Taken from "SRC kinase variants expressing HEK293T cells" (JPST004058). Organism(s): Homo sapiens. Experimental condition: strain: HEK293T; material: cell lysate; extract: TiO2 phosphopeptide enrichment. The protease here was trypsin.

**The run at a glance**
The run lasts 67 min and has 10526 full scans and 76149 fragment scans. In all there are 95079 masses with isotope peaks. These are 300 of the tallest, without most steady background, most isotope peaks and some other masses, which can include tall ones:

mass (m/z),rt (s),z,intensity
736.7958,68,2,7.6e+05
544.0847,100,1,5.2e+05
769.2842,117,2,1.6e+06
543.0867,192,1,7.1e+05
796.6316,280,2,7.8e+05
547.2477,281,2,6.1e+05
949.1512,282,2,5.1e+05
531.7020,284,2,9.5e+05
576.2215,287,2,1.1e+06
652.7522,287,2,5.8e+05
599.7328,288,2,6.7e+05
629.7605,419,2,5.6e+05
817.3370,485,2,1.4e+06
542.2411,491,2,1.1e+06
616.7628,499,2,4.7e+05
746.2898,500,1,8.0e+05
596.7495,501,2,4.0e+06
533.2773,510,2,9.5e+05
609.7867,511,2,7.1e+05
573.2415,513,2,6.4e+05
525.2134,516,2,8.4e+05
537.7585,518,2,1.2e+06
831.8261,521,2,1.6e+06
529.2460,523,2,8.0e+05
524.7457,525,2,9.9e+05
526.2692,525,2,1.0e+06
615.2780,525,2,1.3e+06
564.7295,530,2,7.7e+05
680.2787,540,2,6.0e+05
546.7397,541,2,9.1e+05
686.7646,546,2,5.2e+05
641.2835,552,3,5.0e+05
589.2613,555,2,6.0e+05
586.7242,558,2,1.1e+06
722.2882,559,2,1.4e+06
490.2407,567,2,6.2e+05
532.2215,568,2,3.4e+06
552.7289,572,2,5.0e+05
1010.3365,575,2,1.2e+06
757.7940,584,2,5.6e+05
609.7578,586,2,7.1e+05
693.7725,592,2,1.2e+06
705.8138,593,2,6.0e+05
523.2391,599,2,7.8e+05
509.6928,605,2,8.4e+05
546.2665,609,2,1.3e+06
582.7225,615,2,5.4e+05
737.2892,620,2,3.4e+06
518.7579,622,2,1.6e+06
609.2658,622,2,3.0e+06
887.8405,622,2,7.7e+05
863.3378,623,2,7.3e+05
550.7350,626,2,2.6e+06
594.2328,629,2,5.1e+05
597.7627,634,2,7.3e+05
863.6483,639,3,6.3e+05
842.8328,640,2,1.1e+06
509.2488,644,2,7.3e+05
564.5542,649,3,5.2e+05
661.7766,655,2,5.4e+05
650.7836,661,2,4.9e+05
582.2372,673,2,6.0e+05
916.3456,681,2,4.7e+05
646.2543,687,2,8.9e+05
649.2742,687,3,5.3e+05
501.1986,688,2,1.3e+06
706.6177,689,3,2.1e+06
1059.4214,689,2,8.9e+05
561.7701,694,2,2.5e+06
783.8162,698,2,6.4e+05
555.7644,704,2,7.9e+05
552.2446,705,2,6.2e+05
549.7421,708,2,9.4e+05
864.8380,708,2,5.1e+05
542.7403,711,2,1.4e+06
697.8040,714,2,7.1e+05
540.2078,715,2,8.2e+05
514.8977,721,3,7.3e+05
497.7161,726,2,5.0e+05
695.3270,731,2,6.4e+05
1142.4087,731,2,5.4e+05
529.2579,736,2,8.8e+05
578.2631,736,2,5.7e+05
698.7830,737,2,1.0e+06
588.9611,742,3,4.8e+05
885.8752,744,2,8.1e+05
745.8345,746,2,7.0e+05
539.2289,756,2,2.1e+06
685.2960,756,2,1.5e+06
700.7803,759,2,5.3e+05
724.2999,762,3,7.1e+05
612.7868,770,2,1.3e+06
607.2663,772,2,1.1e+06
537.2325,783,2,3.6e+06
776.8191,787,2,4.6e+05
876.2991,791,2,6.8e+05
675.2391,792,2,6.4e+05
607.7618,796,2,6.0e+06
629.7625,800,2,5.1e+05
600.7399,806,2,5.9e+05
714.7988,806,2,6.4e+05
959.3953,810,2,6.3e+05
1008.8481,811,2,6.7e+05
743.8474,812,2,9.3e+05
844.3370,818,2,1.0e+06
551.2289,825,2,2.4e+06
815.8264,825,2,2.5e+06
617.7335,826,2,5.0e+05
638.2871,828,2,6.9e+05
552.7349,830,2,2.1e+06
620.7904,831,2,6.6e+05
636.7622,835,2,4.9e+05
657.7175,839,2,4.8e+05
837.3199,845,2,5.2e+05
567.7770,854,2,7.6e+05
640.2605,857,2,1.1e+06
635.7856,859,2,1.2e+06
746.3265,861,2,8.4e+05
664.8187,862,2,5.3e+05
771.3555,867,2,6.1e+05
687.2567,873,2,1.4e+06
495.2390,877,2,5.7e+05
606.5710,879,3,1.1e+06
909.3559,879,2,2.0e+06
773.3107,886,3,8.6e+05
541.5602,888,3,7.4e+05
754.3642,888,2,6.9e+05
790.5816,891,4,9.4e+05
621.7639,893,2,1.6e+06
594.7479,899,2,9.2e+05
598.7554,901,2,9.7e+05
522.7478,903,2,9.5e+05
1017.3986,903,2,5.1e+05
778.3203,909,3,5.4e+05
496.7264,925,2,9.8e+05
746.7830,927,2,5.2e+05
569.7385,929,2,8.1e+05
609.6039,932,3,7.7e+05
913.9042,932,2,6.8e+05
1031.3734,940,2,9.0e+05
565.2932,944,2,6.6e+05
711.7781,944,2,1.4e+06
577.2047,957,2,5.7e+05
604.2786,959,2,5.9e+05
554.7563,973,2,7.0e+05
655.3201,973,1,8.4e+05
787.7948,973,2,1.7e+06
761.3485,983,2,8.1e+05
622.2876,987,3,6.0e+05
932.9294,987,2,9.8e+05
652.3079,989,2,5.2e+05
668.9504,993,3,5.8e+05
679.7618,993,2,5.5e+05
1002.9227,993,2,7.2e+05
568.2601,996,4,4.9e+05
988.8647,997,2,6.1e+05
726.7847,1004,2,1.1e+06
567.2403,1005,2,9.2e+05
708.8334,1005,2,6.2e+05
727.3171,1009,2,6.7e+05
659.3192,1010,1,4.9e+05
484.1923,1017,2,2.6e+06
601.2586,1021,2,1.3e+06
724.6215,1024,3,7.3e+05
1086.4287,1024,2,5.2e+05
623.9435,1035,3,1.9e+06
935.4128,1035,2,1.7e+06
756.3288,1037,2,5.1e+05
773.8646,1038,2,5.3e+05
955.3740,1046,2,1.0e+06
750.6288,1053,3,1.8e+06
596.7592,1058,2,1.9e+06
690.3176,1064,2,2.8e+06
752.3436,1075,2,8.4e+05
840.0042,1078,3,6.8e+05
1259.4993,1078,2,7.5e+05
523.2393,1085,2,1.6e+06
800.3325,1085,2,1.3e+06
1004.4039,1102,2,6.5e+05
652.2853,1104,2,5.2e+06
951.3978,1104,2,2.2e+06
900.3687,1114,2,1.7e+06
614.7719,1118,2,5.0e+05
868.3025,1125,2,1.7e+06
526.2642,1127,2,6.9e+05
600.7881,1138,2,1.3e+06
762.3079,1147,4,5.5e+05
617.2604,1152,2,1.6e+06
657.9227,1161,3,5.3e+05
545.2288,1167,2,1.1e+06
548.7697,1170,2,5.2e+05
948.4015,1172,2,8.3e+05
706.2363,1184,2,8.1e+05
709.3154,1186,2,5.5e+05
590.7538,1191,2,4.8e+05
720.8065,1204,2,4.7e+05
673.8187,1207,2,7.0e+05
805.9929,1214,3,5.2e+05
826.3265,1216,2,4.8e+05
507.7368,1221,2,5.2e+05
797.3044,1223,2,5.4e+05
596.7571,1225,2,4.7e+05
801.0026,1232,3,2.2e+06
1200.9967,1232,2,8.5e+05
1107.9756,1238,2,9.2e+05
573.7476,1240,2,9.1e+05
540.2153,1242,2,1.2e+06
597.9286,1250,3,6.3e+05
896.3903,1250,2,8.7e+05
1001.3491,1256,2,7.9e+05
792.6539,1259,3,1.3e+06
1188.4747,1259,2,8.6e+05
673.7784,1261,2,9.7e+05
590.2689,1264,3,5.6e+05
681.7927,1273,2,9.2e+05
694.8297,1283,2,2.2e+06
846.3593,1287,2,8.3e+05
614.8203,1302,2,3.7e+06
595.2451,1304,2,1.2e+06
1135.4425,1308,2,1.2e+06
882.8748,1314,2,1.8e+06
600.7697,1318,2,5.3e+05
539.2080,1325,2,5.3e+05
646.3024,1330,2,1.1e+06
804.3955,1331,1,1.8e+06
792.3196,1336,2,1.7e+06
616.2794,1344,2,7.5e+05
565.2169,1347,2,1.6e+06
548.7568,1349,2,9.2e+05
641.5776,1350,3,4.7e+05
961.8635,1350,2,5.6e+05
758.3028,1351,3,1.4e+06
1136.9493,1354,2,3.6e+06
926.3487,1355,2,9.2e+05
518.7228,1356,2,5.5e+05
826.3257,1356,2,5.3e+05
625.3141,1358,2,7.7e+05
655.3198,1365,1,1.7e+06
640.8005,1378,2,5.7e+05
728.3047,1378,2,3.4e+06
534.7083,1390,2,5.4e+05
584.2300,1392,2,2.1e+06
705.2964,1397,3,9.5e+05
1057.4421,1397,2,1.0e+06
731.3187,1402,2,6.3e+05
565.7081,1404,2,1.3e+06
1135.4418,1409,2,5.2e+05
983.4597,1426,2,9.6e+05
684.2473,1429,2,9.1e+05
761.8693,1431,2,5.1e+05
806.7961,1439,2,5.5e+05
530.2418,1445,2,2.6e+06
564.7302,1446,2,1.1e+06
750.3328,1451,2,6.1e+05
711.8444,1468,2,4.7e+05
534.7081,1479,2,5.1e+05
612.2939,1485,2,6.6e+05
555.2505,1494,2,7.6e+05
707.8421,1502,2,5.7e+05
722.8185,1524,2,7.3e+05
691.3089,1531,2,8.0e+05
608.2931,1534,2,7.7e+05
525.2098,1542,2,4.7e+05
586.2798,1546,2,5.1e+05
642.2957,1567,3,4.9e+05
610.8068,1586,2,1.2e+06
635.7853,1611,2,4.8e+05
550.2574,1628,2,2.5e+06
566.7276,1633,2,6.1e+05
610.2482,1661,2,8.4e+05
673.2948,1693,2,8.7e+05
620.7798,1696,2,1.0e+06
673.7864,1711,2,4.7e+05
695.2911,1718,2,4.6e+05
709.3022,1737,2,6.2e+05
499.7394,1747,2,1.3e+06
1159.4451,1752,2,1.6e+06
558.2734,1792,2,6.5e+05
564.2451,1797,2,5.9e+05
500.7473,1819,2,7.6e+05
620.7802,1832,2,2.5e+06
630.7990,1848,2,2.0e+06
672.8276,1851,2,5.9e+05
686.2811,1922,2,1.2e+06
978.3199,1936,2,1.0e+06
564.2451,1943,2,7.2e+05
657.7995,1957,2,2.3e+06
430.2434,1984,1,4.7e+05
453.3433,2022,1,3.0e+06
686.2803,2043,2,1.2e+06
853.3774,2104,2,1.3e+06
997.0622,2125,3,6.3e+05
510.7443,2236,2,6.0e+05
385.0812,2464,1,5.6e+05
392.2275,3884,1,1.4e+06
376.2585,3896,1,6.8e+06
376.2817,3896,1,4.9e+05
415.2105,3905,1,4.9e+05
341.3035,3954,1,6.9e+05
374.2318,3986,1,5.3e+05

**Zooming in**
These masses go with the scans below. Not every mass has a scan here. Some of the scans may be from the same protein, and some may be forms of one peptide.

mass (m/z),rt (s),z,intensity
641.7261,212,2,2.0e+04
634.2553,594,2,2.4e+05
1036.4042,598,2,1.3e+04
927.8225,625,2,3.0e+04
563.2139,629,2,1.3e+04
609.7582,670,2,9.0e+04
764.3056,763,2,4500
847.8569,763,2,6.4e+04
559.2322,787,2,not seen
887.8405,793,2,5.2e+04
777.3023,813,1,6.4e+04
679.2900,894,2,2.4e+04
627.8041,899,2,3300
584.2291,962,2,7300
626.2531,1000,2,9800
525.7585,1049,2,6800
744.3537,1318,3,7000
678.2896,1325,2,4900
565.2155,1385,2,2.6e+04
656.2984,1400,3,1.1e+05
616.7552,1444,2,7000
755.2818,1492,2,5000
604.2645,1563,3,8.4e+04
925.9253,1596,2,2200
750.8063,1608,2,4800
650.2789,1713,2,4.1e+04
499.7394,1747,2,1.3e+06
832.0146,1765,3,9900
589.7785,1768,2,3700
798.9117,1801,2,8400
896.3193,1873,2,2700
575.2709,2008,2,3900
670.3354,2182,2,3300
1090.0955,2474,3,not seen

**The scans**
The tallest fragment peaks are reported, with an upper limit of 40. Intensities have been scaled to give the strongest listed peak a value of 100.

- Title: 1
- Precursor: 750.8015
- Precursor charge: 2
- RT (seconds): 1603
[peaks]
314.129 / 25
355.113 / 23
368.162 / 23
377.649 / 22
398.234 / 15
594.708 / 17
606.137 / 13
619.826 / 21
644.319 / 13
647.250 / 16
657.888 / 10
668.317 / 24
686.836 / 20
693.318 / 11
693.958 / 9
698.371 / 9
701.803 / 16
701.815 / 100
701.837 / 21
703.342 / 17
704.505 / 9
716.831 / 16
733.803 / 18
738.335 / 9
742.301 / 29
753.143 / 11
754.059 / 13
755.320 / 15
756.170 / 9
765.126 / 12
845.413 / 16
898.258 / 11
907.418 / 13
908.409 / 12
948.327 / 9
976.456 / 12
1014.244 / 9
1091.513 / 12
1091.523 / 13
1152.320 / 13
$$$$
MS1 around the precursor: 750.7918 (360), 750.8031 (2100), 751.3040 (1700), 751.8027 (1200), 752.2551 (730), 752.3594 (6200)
Proposed peptide: HC(+57.02)GLSLS(+79.97)ST(+79.97)PPGK
Est. probability: 30%
Next best: HC(+57.02)GLSLSS(+79.97)T(+79.97)PPGK 25%; HC(+57.02)GLSLS(+79.97)S(+79.97)TPPGK 20%; something unlisted 25%
The fragments leave the site open.
Ion assignments under the best match:
398.23  y4
355.11  b3
668.32  b6
368.16  y7-H3PO4++
701.82  p-H3PO4++
742.30  p-NH3++

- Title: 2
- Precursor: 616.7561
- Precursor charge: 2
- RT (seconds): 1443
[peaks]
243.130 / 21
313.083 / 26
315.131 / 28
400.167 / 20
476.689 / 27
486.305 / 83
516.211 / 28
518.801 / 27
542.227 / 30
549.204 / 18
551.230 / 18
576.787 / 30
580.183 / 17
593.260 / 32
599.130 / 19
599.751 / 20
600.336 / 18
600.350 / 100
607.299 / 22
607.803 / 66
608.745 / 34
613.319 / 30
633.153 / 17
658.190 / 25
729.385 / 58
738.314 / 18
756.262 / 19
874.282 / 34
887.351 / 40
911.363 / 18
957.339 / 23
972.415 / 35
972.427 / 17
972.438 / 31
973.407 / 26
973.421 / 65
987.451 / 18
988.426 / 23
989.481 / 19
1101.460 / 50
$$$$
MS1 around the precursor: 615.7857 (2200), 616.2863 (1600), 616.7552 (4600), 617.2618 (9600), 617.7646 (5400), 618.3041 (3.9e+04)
Proposed peptide: MEY(+79.97)ENPITR
Est. probability: 99%
Next best: none found
Ion assignments:
486.31  y4
600.35  y5
729.39  y6
972.42  y7
1101.46  y8
551.23  y8++
633.15  b4
957.34  b7
542.23  y8-H2O++

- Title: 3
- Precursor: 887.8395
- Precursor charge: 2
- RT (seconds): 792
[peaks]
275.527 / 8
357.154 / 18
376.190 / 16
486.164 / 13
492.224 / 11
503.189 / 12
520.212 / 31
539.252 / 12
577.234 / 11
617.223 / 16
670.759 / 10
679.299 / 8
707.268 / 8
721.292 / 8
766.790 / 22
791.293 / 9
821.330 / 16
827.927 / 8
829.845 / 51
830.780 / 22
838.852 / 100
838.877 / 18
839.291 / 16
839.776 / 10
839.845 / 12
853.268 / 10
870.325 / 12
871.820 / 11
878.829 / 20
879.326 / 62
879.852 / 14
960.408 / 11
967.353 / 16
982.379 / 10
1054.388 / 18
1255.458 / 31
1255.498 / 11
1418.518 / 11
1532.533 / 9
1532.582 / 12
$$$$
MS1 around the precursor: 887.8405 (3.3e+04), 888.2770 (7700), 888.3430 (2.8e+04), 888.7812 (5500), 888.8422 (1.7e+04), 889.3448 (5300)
Proposed peptide: NQGGYGGSSSSSSY(+79.97)GSGR
Est. probability: 30%
Next best: NQGGYGGSSSSSS(+79.97)YGSGR 25%; NQGGYGGSSSSS(+79.97)SYGSGR 25%; NQGGYGGSSSS(+79.97)SSYGSGR 5%; something unlisted 15%
The fragments leave the site open.
Ion assignments under the best match:
376.19  y4
967.35  y9
1054.39  y10
1255.46  y13
1418.52  y14
1532.58  y16
766.79  y16++
357.15  b4
520.21  b5
577.23  b6
721.29  b8
982.38  b11
503.19  b5-NH3
617.22  b7-NH3
791.29  b9-NH3
492.22  a5
838.85  p-H3PO4++
878.83  p-H2O++
879.33  p-NH3++

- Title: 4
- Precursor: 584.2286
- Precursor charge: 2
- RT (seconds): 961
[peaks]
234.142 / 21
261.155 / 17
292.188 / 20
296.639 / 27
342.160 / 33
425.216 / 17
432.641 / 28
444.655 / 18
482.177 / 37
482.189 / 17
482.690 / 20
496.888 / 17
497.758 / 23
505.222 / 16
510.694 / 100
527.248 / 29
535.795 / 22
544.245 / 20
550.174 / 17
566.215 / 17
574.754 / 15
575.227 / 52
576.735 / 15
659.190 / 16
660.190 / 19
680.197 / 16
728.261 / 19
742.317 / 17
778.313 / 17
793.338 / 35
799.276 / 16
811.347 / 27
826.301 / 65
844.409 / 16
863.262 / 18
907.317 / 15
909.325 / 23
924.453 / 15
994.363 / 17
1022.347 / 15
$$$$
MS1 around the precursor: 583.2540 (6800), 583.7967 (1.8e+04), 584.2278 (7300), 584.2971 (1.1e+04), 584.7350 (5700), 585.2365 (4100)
Proposed peptide: FGHYY(+79.97)DASK
Est. probability: 95%
Next best: none found
Ion assignments:
234.14  y2
826.30  y6
482.19  y7++
510.69  y8++
342.16  b3
505.22  b4
863.26  b6
575.23  p-H2O++
659.19  int. HYY(+79.97)D
482.69  y7++ iso1

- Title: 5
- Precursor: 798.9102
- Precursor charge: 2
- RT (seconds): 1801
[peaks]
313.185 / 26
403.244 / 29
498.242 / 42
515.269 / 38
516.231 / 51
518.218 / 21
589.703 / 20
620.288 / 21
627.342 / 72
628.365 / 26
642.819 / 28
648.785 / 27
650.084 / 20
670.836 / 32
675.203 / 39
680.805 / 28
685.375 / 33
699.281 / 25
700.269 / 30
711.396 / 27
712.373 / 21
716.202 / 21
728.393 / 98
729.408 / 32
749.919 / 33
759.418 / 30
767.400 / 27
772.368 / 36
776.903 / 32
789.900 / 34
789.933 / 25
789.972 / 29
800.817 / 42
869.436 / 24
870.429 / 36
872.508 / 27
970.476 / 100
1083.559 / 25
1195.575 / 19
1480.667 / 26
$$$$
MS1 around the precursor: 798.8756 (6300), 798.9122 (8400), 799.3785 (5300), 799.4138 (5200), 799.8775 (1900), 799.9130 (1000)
Proposed peptide: KQEQLTPGVVY(+79.97)VR
Est. probability: 90%
Next best: none found
Ion assignments:
772.37  y6
869.44  y7
970.48  y8
1083.56  y9
670.84  y11++
627.34  b5
728.39  b6
749.92  p-H3PO4++
789.90  p-H2O++

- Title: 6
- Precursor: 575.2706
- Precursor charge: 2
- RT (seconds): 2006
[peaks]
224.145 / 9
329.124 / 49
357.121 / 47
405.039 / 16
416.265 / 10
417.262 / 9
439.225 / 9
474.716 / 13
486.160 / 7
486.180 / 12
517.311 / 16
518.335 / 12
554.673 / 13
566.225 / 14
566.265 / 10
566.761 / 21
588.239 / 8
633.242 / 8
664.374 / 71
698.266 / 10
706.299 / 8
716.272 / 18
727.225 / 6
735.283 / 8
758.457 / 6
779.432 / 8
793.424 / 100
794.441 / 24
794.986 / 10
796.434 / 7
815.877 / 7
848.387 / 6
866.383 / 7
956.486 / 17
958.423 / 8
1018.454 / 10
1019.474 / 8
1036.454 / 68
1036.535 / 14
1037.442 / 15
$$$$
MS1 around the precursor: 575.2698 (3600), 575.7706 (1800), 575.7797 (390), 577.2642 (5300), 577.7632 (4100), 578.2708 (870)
Proposed peptide: IY(+79.97)EFTLQR
Est. probability: 99%
Next best: none found
Ion assignments:
416.27  y3
517.31  y4
664.37  y5
793.42  y6
1036.45  y7
357.12  b2
486.16  b3
633.24  b4
1018.45  y7-H2O
716.27  b5-H2O
329.12  a2
566.27  p-H2O++
566.76  p-NH3++

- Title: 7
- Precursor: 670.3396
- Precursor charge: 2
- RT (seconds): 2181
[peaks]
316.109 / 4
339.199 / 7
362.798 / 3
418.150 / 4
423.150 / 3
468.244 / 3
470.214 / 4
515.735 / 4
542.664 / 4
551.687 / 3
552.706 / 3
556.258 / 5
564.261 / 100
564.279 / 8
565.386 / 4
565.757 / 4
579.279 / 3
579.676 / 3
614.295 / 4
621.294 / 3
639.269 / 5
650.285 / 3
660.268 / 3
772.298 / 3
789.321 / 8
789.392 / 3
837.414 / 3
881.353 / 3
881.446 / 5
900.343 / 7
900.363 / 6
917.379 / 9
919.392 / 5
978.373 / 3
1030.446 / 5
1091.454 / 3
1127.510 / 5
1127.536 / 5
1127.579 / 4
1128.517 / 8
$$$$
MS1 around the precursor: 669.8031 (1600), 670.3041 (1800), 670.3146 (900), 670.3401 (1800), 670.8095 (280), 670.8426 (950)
Proposed peptide: LVPLQEEIY(+79.97)R
Est. probability: 99%
Next best: none found
Ion assignments:
418.15  y2
660.27  y4
789.32  y5
917.38  y6
515.74  y7++
1127.51  y8
564.26  y8++
772.30  y5-NH3
900.34  y6-NH3
468.24  int. PLQE

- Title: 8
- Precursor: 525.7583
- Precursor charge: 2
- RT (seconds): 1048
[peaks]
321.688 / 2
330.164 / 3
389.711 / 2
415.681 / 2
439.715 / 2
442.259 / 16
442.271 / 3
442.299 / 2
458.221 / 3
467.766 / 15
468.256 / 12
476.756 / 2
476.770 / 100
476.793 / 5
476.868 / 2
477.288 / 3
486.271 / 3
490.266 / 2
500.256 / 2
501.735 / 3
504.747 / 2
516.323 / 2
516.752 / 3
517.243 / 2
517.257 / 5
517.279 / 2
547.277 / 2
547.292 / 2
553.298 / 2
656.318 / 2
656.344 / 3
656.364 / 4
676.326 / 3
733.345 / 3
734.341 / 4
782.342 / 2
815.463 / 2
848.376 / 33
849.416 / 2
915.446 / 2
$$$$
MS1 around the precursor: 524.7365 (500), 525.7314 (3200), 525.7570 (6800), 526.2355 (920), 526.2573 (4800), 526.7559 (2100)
Proposed peptide: LS(+79.97)PRAAAER
Est. probability: 90%
Next best: none found
Ion assignments:
517.28  y5
676.33  b6
500.26  y5-NH3
656.34  y6-NH3
389.71  b8-H3PO4++
476.77  p-H3PO4++
516.75  p-H2O++
517.24  p-NH3++

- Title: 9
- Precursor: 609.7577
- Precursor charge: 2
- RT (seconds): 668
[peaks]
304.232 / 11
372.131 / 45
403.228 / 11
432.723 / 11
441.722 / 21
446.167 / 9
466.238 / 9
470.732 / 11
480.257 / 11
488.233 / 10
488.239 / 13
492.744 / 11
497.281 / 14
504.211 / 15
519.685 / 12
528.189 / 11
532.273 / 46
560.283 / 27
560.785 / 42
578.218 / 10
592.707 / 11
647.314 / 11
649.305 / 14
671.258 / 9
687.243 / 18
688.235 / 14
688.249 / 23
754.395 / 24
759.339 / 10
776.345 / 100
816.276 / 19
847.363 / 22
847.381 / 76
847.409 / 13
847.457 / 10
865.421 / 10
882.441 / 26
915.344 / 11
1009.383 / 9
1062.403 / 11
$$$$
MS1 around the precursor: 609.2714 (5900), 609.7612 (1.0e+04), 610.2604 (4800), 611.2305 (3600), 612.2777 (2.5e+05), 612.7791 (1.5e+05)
Proposed peptide: ASGDLY(+79.97)EVER
Est. probability: 75%
Next best: AS(+79.97)GDLYEVER 10%
The fragments leave the site open.
Ion assignments under the best match:
403.23  y3
532.27  y4
687.24  b6
816.28  b7
915.34  b8

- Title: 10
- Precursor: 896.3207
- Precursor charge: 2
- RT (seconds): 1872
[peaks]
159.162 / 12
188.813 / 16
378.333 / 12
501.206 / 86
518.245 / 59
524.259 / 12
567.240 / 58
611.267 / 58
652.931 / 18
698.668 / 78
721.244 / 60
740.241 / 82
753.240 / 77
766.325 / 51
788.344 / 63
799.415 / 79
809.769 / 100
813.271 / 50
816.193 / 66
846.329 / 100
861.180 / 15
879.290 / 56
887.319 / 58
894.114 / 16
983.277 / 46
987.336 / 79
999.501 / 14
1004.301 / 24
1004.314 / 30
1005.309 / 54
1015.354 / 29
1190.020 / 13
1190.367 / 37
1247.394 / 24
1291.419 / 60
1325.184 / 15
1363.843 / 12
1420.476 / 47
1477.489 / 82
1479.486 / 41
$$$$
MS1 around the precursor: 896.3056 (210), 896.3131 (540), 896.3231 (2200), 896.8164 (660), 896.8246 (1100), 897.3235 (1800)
Proposed peptide: WQGETWY(+79.97)Y(+79.97)GPC(+57.02)GK
Est. probability: 99%
Next best: none found
Ion assignments:
518.25  y5
1004.30  y7
1190.37  y8
1291.42  y9
1420.48  y10
1477.49  y11
501.21  b4
788.34  b6
887.32  p-H2O++

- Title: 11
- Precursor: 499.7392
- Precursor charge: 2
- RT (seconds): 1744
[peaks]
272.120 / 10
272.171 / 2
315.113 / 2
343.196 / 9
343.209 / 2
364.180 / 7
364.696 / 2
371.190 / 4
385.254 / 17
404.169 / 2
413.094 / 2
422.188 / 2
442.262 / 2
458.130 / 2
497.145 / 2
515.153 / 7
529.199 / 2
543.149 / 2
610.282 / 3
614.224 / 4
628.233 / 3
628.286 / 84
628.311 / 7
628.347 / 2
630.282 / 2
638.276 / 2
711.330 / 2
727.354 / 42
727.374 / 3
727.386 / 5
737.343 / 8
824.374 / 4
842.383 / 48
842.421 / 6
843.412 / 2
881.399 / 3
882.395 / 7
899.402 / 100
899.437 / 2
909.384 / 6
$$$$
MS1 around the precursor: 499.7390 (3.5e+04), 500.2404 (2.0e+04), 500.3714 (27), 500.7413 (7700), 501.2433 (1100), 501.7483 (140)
Proposed peptide: VGDVY(+79.97)IPR
Est. probability: 99%
Next best: none found
Ion assignments:
272.17  y2
385.25  y3
628.29  y4
727.35  y5
364.18  y5++
842.38  y6
899.40  y7
272.12  b3
371.19  b4
614.22  b5
824.37  b7
881.40  y7-H2O
343.20  a4
458.13  int. DVY(+79.97)
515.15  int. GDVY(+79.97)

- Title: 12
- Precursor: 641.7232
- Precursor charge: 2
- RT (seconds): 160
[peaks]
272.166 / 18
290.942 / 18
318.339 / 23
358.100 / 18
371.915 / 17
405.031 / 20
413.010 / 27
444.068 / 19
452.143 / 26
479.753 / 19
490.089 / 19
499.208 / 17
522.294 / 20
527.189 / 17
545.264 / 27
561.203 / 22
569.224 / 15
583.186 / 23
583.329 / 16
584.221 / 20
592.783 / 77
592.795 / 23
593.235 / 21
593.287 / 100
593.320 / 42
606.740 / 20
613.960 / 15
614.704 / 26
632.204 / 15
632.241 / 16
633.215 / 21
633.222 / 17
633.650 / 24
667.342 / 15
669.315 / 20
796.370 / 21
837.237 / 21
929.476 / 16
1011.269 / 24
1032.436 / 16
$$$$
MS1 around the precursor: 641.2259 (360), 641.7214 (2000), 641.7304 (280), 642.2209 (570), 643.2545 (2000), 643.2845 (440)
Proposed peptide: Y(+79.97)Y(+79.97)QSGDHPR
Est. probability: 70%
Next best: Y(+79.97)YQS(+79.97)GDHPR 10%; YY(+79.97)QS(+79.97)GDHPR 5%
The fragments leave the site open.
Ion assignments under the best match:
796.37  y7
1011.27  b7
633.22  p-NH3++

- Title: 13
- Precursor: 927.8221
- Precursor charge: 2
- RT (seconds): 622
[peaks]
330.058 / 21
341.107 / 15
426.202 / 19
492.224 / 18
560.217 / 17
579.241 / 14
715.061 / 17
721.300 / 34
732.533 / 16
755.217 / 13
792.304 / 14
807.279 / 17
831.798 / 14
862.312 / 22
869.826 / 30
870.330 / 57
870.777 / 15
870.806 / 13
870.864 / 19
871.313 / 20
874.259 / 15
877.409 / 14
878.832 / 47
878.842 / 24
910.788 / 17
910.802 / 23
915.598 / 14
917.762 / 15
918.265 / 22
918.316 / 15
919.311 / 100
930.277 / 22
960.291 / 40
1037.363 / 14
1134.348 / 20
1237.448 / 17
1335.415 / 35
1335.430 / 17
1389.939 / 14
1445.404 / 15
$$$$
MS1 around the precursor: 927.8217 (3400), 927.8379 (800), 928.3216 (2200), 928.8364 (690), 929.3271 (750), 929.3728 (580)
Proposed peptide: NQGGYGGSSSSSSY(+79.97)GS(+79.97)GR
Est. probability: 15%
Next best: NQGGYGGSSSSSS(+79.97)Y(+79.97)GSGR 15%; NQGGYGGSSSSSS(+79.97)YGS(+79.97)GR 5%; NQGGYGGSSSSS(+79.97)SY(+79.97)GSGR 5%; something unlisted 60%
The fragments leave the site open.
Ion assignments under the best match:
960.29  y8
1134.35  y10
1335.43  y13
870.81  y17++
721.30  b8
862.31  y8-H3PO4
1237.45  y13-H3PO4
560.22  b6-NH3
878.83  p-H3PO4++
919.31  p-NH3++
871.31  y17++ iso1

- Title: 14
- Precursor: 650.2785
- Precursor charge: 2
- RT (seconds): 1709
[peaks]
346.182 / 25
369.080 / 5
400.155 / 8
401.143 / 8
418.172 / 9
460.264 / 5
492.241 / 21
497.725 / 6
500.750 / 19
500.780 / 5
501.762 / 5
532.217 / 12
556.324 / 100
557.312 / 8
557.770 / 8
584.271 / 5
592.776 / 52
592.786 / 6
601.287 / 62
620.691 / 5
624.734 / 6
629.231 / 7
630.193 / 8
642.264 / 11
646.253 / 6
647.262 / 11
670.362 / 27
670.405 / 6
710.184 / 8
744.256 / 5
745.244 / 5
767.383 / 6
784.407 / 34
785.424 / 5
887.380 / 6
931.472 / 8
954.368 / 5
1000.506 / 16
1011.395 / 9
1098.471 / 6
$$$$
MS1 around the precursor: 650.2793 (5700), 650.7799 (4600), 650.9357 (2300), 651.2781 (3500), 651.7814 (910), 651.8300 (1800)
Proposed peptide: SNS(+79.97)FNNPLGNR
Est. probability: 99%
Next best: none found
Ion assignments:
346.18  y3
556.32  y5
670.36  y6
784.41  y7
931.47  y8
1098.47  y9
369.08  b3
630.19  b5
954.37  b8
1011.40  b9
767.38  y7-NH3
1000.51  y9-H3PO4
500.75  y9-H3PO4++
557.77  y10-H3PO4++
418.17  b4-H3PO4
532.22  b5-H3PO4
646.25  b6-H3PO4
601.29  p-H3PO4++

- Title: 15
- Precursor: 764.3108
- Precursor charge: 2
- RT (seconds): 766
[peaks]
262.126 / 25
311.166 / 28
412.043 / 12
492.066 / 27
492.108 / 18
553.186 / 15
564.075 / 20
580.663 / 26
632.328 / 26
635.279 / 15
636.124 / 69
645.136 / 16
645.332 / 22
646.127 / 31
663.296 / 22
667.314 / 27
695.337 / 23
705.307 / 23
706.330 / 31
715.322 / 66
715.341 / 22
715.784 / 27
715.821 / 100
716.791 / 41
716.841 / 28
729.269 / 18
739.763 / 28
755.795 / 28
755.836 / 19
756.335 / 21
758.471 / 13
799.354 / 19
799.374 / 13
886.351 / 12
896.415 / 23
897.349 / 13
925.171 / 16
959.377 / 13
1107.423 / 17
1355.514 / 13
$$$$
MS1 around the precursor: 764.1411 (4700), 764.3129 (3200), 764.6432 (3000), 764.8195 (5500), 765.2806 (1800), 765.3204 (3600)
Proposed peptide: RPISDDDC(+57.02)PS(+79.97)ASK
Est. probability: 30%
Next best: RPISDDDC(+57.02)PSAS(+79.97)K 25%; something unlisted 45%
The fragments leave the site open.
Ion assignments under the best match:
729.27  y6
799.35  b7
959.38  b8
667.31  b6-NH3
715.32  p-H3PO4++
755.80  p-NH3++
715.82  p-H3PO4++ iso1

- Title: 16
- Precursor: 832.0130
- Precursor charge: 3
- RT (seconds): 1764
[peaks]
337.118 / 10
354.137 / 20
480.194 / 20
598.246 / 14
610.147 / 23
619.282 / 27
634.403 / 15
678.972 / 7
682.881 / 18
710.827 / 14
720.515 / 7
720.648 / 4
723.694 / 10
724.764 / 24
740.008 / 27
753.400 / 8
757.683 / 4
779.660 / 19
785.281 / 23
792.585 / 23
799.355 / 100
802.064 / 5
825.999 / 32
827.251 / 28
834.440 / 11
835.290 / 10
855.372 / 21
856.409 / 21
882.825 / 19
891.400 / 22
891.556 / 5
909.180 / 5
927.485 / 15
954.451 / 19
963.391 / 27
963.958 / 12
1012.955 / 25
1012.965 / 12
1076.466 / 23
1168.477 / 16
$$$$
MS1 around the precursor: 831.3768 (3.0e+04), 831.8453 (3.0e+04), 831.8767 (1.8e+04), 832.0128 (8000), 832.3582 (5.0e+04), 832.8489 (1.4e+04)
Proposed peptide: TGSGS(+79.97)PFAGNS(+79.97)PAREGEQDAASLK
Est. probability: 25%
Next best: TGSGS(+79.97)PFAGNSPAREGEQDAAS(+79.97)LK 20%; TGS(+79.97)GSPFAGNS(+79.97)PAREGEQDAASLK 5%; something unlisted 50%
The fragments leave the site open.
Ion assignments under the best match:
855.37  y16++
1012.96  y19++
1168.48  y22++
785.28  b8
963.96  y19-H3PO4++
799.36  p-H3PO4+++
826.00  p-H2O+++

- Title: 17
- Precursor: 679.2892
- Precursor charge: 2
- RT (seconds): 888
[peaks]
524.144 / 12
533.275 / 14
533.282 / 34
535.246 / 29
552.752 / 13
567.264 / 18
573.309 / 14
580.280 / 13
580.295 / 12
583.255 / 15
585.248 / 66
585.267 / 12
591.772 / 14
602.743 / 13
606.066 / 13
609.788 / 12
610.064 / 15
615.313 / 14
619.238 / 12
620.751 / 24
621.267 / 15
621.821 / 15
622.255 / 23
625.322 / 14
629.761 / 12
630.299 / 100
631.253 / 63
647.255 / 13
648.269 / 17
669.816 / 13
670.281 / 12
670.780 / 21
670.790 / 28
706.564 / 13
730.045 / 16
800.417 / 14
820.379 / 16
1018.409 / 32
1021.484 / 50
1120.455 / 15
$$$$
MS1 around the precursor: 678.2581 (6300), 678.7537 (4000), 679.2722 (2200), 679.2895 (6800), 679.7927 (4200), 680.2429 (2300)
Proposed peptide: TSPLNS(+79.97)SGSSQGR
Est. probability: 25%
Next best: TSPLNSS(+79.97)GSSQGR 15%; TSPLNSSGS(+79.97)SQGR 10%; TSPLNSSGSS(+79.97)QGR 5%; something unlisted 45%
The fragments leave the site open.
Ion assignments under the best match:
585.25  y11++
630.30  p-H3PO4++
670.28  p-H2O++
670.78  p-NH3++

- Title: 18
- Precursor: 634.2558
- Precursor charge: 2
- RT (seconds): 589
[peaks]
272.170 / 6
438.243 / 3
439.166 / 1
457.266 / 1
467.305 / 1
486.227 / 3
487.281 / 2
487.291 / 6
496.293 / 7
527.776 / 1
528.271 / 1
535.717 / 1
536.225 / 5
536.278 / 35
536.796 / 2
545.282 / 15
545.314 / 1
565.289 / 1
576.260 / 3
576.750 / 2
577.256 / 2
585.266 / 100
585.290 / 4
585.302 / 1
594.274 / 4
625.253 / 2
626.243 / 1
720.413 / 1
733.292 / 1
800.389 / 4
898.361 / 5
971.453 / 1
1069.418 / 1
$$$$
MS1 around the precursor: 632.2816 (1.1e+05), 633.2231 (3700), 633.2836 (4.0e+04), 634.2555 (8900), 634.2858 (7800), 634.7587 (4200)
Proposed peptide: unknown

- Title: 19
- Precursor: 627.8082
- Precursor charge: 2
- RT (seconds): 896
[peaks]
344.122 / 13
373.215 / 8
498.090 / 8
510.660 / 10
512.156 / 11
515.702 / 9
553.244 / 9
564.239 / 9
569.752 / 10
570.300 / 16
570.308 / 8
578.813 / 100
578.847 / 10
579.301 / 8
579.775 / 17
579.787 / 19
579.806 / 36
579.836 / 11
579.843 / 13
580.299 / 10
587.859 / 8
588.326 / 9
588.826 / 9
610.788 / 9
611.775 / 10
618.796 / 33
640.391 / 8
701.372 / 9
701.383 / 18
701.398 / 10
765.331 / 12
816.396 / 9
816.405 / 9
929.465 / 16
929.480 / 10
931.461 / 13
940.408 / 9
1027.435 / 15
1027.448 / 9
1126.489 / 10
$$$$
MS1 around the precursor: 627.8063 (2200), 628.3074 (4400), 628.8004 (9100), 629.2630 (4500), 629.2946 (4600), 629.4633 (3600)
Proposed peptide: KVSGTLDT(+79.97)PEK
Est. probability: 90%
Next best: none found
Ion assignments:
373.22  y3
940.41  y8
1027.44  y9
1126.49  y10
701.38  b7
929.47  y9-H3PO4
578.81  p-H3PO4++
618.80  p-H2O++

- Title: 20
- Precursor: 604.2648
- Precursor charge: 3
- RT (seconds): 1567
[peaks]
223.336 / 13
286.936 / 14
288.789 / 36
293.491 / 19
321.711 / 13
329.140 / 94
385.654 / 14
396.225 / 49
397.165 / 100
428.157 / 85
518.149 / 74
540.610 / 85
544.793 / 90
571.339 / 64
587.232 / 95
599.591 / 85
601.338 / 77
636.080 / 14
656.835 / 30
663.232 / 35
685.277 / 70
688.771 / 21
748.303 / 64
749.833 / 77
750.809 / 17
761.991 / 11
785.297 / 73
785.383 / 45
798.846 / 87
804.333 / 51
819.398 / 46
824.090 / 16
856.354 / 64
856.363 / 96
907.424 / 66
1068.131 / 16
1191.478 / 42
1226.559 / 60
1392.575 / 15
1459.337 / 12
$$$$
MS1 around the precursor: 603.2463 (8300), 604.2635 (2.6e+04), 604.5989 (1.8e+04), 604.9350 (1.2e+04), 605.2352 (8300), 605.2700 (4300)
Proposed peptide: VDNLTY(+79.97)RTS(+79.97)PDTLR
Est. probability: 70%
Next best: VDNLTYRT(+79.97)S(+79.97)PDTLR 5%; VDNLTY(+79.97)RT(+79.97)SPDTLR 5%; something unlisted 20%
The fragments leave the site open.
Ion assignments under the best match:
601.34  y5
685.28  y10++
798.85  y12++
856.35  y13++
329.14  b3

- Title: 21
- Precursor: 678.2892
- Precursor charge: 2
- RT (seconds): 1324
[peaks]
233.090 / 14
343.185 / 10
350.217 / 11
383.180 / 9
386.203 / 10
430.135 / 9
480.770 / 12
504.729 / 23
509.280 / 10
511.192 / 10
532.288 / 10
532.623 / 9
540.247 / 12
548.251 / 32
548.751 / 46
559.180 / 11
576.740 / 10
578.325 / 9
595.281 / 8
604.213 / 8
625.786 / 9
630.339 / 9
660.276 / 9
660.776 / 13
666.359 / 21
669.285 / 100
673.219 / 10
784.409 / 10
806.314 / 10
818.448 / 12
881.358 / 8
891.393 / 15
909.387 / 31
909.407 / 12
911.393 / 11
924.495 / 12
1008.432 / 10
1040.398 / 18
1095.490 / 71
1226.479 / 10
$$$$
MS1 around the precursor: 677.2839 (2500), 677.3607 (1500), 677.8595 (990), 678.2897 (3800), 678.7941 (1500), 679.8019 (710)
Proposed peptide: EMSVY(+79.97)EAYRK
Est. probability: 90%
Next best: none found
Ion assignments:
666.36  y5
909.39  y6
504.73  y7++
1095.49  y8
548.25  y8++
669.29  p-H2O++
559.18  int. SVY(+79.97)E

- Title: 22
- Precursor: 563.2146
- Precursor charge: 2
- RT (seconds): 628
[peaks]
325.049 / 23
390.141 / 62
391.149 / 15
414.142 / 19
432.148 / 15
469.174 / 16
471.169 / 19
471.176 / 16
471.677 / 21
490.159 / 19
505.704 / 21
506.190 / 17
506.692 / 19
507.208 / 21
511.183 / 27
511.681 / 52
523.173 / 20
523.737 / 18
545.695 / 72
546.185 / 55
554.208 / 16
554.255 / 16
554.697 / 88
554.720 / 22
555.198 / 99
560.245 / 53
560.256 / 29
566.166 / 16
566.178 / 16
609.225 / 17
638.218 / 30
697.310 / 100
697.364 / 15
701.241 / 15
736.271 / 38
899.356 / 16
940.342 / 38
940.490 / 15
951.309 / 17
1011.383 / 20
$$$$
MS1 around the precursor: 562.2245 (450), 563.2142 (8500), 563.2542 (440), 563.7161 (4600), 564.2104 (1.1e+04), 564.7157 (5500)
Proposed peptide: NAY(+79.97)HAVY(+79.97)K
Est. probability: 99%
Next best: none found
Ion assignments:
390.14  y2
560.25  y4
697.31  y5
940.34  y6
1011.38  y7
506.19  y7++
566.18  b4
736.27  b6
490.16  b7++
554.21  p-H2O++
554.70  p-NH3++
414.14  int. AVY(+79.97)
523.17  int. AY(+79.97)HA
506.69  y7++ iso1
555.20  p-NH3++ iso1

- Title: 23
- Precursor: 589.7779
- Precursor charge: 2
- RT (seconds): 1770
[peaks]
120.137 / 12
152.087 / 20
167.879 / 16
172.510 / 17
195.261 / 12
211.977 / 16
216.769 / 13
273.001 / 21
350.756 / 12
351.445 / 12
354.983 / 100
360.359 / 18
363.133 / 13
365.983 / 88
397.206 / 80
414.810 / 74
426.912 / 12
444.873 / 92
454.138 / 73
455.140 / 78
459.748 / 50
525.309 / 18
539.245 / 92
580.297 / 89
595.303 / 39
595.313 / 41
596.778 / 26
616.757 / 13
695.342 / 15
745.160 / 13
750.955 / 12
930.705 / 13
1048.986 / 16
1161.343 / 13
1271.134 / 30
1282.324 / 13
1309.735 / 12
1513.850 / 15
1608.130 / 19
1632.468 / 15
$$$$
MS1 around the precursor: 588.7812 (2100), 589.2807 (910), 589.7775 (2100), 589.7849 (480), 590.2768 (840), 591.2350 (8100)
Proposed peptide: TPNLY(+79.97)IYSK
Est. probability: 60%
Next best: T(+79.97)PNLYIYSK 15%; TPNLYIY(+79.97)SK 5%; something unlisted 20%
The fragments leave the site open.
Ion assignments under the best match:
397.21  y3
539.25  y8++

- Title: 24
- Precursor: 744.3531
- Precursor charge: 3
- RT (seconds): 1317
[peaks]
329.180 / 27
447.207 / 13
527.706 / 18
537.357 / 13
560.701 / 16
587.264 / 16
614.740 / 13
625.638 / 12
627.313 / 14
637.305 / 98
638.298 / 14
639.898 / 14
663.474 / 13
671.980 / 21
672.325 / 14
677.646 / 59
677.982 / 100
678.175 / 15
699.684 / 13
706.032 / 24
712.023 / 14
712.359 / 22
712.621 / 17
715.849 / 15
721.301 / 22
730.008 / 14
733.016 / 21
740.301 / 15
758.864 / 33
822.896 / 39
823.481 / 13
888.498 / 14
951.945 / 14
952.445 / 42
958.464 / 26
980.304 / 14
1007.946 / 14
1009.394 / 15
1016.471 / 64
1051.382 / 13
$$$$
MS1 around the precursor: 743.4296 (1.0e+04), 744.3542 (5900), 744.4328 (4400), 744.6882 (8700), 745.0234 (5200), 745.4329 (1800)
Proposed peptide: SLQEEQSRPPTAVSS(+79.97)PGGPAR
Est. probability: 85%
Next best: something unlisted 15%
Ion assignments:
721.30  y7
637.31  y13++
758.86  y15++
822.90  y16++
951.95  y18++
677.65  y19+++
329.18  b3
587.26  b5
958.46  b8
627.31  b11++
712.36  b13++
677.98  y19+++ iso1

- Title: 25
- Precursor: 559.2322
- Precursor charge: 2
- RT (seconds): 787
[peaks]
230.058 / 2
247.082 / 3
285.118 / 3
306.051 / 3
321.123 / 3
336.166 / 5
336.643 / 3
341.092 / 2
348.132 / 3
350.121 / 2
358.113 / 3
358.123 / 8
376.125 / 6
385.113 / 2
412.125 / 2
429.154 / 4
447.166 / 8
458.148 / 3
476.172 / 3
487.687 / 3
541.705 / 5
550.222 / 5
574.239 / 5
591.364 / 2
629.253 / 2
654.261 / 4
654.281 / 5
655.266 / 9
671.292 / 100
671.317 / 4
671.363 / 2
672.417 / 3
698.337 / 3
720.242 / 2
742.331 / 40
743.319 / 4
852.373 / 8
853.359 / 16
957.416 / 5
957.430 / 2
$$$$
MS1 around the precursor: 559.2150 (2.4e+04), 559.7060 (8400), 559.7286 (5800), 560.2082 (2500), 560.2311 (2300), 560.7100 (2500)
Proposed peptide: C(+57.02)SQAPVY(+79.97)GR
Est. probability: 99%
Next best: none found
Ion assignments:
574.24  y4
671.29  y5
742.33  y6
957.42  y8
376.13  b3
447.17  b4
458.15  y3-NH3
654.26  y5-NH3
853.36  y7-NH3
230.06  b2-H2O
358.12  b3-H2O
429.15  b4-H2O
348.13  a3
550.22  p-H2O++

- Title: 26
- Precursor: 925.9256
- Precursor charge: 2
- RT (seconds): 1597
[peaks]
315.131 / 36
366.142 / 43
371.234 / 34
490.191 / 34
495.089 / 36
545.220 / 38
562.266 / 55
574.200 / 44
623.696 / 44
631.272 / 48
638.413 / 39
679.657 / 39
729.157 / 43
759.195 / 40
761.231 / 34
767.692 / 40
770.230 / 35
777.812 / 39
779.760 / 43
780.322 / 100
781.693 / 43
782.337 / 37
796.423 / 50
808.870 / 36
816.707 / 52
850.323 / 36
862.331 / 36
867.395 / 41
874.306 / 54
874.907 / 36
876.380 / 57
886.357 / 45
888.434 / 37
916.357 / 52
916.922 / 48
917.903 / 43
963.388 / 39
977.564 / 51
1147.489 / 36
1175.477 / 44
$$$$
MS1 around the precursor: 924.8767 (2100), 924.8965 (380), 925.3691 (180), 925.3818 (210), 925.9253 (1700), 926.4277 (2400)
Proposed peptide: no reliable match

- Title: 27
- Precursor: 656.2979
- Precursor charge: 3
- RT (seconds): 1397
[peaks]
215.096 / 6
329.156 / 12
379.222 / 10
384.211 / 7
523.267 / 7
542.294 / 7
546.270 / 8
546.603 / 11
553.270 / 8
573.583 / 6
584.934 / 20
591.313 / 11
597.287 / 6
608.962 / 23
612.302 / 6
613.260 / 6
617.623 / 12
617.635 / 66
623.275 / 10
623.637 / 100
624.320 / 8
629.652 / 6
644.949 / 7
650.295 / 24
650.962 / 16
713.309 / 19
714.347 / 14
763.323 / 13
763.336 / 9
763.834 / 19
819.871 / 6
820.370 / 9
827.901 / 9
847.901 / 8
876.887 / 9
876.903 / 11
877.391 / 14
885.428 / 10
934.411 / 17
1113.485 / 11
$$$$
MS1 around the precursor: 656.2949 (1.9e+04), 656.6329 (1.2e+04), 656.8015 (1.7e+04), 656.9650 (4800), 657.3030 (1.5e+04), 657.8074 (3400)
Proposed peptide: VDNLTY(+79.97)RTS(+79.97)PDTLRR
Est. probability: 55%
Next best: VDNLTYRT(+79.97)S(+79.97)PDTLRR 10%; VDNLT(+79.97)YRTS(+79.97)PDTLRR 5%; VDNLTY(+79.97)RT(+79.97)SPDTLRR 5%; something unlisted 25%
The fragments leave the site open.
Ion assignments under the best match:
379.22  y6++
763.34  y11++
819.87  y12++
876.90  y13++
584.93  y13+++
934.41  y14++
623.28  y14+++
714.35  y11-H3PO4++
827.90  y13-H3PO4++
885.43  y14-H3PO4++
713.31  b12-H3PO4++
847.90  b14-H3PO4++
623.64  p-H3PO4+++
650.30  p-H2O+++
820.37  y12++ iso1

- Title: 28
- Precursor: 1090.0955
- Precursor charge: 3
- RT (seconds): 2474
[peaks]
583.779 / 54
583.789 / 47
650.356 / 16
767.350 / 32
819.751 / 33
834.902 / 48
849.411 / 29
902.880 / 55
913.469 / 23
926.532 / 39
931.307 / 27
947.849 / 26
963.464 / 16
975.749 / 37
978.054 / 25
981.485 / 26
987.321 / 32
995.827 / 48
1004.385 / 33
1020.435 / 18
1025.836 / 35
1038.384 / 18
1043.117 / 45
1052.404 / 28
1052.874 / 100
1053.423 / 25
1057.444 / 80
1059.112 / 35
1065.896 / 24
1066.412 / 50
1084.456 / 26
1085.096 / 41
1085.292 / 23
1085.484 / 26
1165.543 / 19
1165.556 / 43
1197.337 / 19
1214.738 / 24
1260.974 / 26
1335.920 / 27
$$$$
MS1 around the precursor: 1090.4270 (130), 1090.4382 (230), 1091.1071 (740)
Proposed peptide: VLS(+79.97)GNC(+57.02)NHQEGTS(+79.97)SDDELPSAEMIDFQK
Est. probability: 15%
Next best: VLS(+79.97)GNC(+57.02)NHQEGTSS(+79.97)DDELPSAEMIDFQK 15%; VLSGNC(+57.02)NHQEGTS(+79.97)S(+79.97)DDELPSAEMIDFQK 10%; VLS(+79.97)GNC(+57.02)NHQEGT(+79.97)SSDDELPSAEMIDFQK 5%; something unlisted 55%
The fragments leave the site open.
Ion assignments under the best match:
650.36  y5
981.49  y8
1165.56  y10
931.31  b16++
995.83  b17++
963.46  y8-H2O
987.32  b17-NH3++
1260.97  b23-H3PO4++
1057.44  p-H3PO4+++

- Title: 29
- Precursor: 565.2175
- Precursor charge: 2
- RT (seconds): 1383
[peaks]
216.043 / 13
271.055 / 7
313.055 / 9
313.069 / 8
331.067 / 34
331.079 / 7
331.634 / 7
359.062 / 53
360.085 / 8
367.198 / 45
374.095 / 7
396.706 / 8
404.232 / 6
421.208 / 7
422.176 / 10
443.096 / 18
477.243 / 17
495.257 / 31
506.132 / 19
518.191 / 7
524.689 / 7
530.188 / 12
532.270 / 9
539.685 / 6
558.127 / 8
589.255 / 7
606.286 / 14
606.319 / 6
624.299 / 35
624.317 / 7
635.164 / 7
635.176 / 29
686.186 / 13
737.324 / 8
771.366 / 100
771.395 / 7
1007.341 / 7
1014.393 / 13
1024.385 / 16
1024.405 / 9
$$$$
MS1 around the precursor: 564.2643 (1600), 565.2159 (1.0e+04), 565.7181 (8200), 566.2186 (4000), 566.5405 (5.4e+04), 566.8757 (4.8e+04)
Proposed peptide: DY(+79.97)FEQYGK
Est. probability: 99%
Next best: none found
Ion assignments:
367.20  y3
495.26  y4
624.30  y5
771.37  y6
1014.39  y7
359.06  b2
506.13  b3
635.18  b4
477.24  y4-H2O
606.29  y5-H2O
331.07  a2
216.04  Y(ph) immonium

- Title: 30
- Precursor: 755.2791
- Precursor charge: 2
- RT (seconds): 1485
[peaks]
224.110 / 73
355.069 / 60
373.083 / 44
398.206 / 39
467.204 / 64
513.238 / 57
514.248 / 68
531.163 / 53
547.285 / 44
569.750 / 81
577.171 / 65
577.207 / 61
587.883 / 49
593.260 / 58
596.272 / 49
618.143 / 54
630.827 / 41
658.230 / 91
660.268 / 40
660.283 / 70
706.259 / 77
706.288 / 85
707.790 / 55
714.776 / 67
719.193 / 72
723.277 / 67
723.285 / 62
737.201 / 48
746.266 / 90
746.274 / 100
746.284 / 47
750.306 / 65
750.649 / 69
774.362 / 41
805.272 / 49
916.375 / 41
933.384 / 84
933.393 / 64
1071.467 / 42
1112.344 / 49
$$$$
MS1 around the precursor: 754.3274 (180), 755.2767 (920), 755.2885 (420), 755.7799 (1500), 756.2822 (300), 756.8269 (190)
Proposed peptide: EY(+79.97)GFC(+57.02)IM(+15.99)DNHK
Est. probability: 99%
Next best: none found
Ion assignments:
513.24  y4
660.28  y5
933.39  y7
467.20  y7++
373.08  b2
577.17  b4
737.20  b5
1112.34  b8
916.38  y7-NH3
355.07  b2-H2O
719.19  b5-H2O
706.29  p-H3PO4++
723.29  p-CH4SO++
746.27  p-H2O++

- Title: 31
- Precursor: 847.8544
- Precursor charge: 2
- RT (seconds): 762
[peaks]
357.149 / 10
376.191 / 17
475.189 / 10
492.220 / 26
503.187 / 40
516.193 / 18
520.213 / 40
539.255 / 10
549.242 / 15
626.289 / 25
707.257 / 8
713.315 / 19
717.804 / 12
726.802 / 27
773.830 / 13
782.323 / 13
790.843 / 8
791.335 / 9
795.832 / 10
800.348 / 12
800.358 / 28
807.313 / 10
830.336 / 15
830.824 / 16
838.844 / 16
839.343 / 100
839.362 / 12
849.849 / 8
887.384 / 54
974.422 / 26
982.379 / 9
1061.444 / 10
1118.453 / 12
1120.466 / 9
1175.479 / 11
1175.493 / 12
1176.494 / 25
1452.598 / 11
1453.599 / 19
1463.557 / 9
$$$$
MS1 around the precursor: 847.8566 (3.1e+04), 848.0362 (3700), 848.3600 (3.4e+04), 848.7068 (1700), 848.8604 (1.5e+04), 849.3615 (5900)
Proposed peptide: NQGGYGGSSSSSSYGSGR
Est. probability: 99%
Next best: none found
Ion assignments:
376.19  y4
539.26  y5
626.29  y6
713.32  y7
800.36  y8
887.38  y9
974.42  y10
1061.44  y11
1118.45  y12
1175.49  y13
1452.60  y16
726.80  y16++
790.84  y17++
357.15  b4
520.21  b5
982.38  b11
1463.56  b16
717.80  y16-H2O++
782.32  y17-NH3++
503.19  b5-NH3
492.22  a5
838.84  p-H2O++
839.34  p-NH3++
1453.60  y16 iso1

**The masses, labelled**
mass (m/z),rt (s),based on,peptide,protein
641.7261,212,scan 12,Y(+79.97)Y(+79.97)QSGDHPR (site uncertain),LATS1
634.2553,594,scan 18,unknown,-
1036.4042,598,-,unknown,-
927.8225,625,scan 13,NQGGYGGSSSSSSY(+79.97)GS(+79.97)GR (only a guess),"HNRNPA1 (or a close relative), if the peptide is right"
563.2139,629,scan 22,NAY(+79.97)HAVY(+79.97)K,NCKAP1
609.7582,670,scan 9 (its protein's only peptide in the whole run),ASGDLY(+79.97)EVER (site uncertain),CDYL2 (rests on one peptide)
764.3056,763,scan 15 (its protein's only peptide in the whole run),RPISDDDC(+57.02)PS(+79.97)ASK (only a guess),"UHRF2, if the peptide is right (rests on one peptide)"
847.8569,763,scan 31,NQGGYGGSSSSSSYGSGR,HNRNPA1 (or a close relative)
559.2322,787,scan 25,C(+57.02)SQAPVY(+79.97)GR,EP400
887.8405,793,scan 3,NQGGYGGSSSSSSY(+79.97)GSGR (site uncertain),HNRNPA1 (or a close relative)
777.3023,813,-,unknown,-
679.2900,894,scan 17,TSPLNS(+79.97)SGSSQGR (only a guess),"PAPOLA, if the peptide is right"
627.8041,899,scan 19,KVSGTLDT(+79.97)PEK,NIFK
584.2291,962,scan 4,FGHYY(+79.97)DASK,ELP4
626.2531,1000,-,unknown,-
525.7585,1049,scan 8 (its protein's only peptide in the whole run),LS(+79.97)PRAAAER,DUSP15 (rests on one peptide)
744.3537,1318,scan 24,SLQEEQSRPPTAVSS(+79.97)PGGPAR,SLC4A1AP
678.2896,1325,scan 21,EMSVY(+79.97)EAYRK,PLEC
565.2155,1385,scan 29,DY(+79.97)FEQYGK,HNRNPA1 (or a close relative)
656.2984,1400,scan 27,VDNLTY(+79.97)RTS(+79.97)PDTLRR (uncertain),"SRSF2, if the peptide is right"
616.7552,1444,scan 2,MEY(+79.97)ENPITR,ERCC6L
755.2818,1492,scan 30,EY(+79.97)GFC(+57.02)IM(+15.99)DNHK,TOP1
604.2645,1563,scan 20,VDNLTY(+79.97)RTS(+79.97)PDTLR (site uncertain),SRSF2
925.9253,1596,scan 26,unknown,-
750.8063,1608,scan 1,HC(+57.02)GLSLS(+79.97)ST(+79.97)PPGK (only a guess),"CENPU, if the peptide is right"
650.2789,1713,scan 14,SNS(+79.97)FNNPLGNR,LATS1
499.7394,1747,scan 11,VGDVY(+79.97)IPR,SRSF2 (or a close relative)
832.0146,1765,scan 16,TGSGS(+79.97)PFAGNS(+79.97)PAREGEQDAASLK (only a guess),"ZC3H4, if the peptide is right"
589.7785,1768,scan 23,TPNLY(+79.97)IYSK (uncertain),"ZZZ3, if the peptide is right"
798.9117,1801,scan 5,KQEQLTPGVVY(+79.97)VR,NIFK
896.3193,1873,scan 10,WQGETWY(+79.97)Y(+79.97)GPC(+57.02)GK,BAZ2A
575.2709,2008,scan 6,IY(+79.97)EFTLQR,MYO1B
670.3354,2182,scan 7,LVPLQEEIY(+79.97)R,ERCC6L
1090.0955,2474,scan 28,VLS(+79.97)GNC(+57.02)NHQEGTS(+79.97)SDDELPSAEMIDFQK (only a guess),"GCFC2, if the peptide is right"

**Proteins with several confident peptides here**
- Scans 2 and 7: 2 peptides of DNA excision repair protein ERCC-6-like (ERCC6L, Q2NKX8). These scans cover residues 288-296 and 373-382 of its 1250 residues.
- Scans 3, 29 and 31: 2 peptides of Heterogeneous nuclear ribonucleoprotein A1 (HNRNPA1, P09651). These scans cover residues 123-130 and 353-370 of its 372 residues. Each could also come from a close relative. Scan 13 may belong here too.
- Scans 5 and 19: 2 peptides of MKI67 FHA domain-interacting nucleolar phosphoprotein (NIFK, Q9BYG3). These scans cover residues 38-50 and 216-226 of its 293 residues.
- Scans 11 and 20: 2 peptides of Serine/arginine-rich splicing factor 2 (SRSF2, Q01130). These scans cover residues 18-31 and 40-47 of its 221 residues. 1 of the peptides could also come from a close relative. Scan 27 may belong here too.
- Scans 12 and 14: 2 peptides of Serine/threonine-protein kinase LATS1 (LATS1, O95835). These scans cover residues 462-472 and 861-869 of its 1130 residues.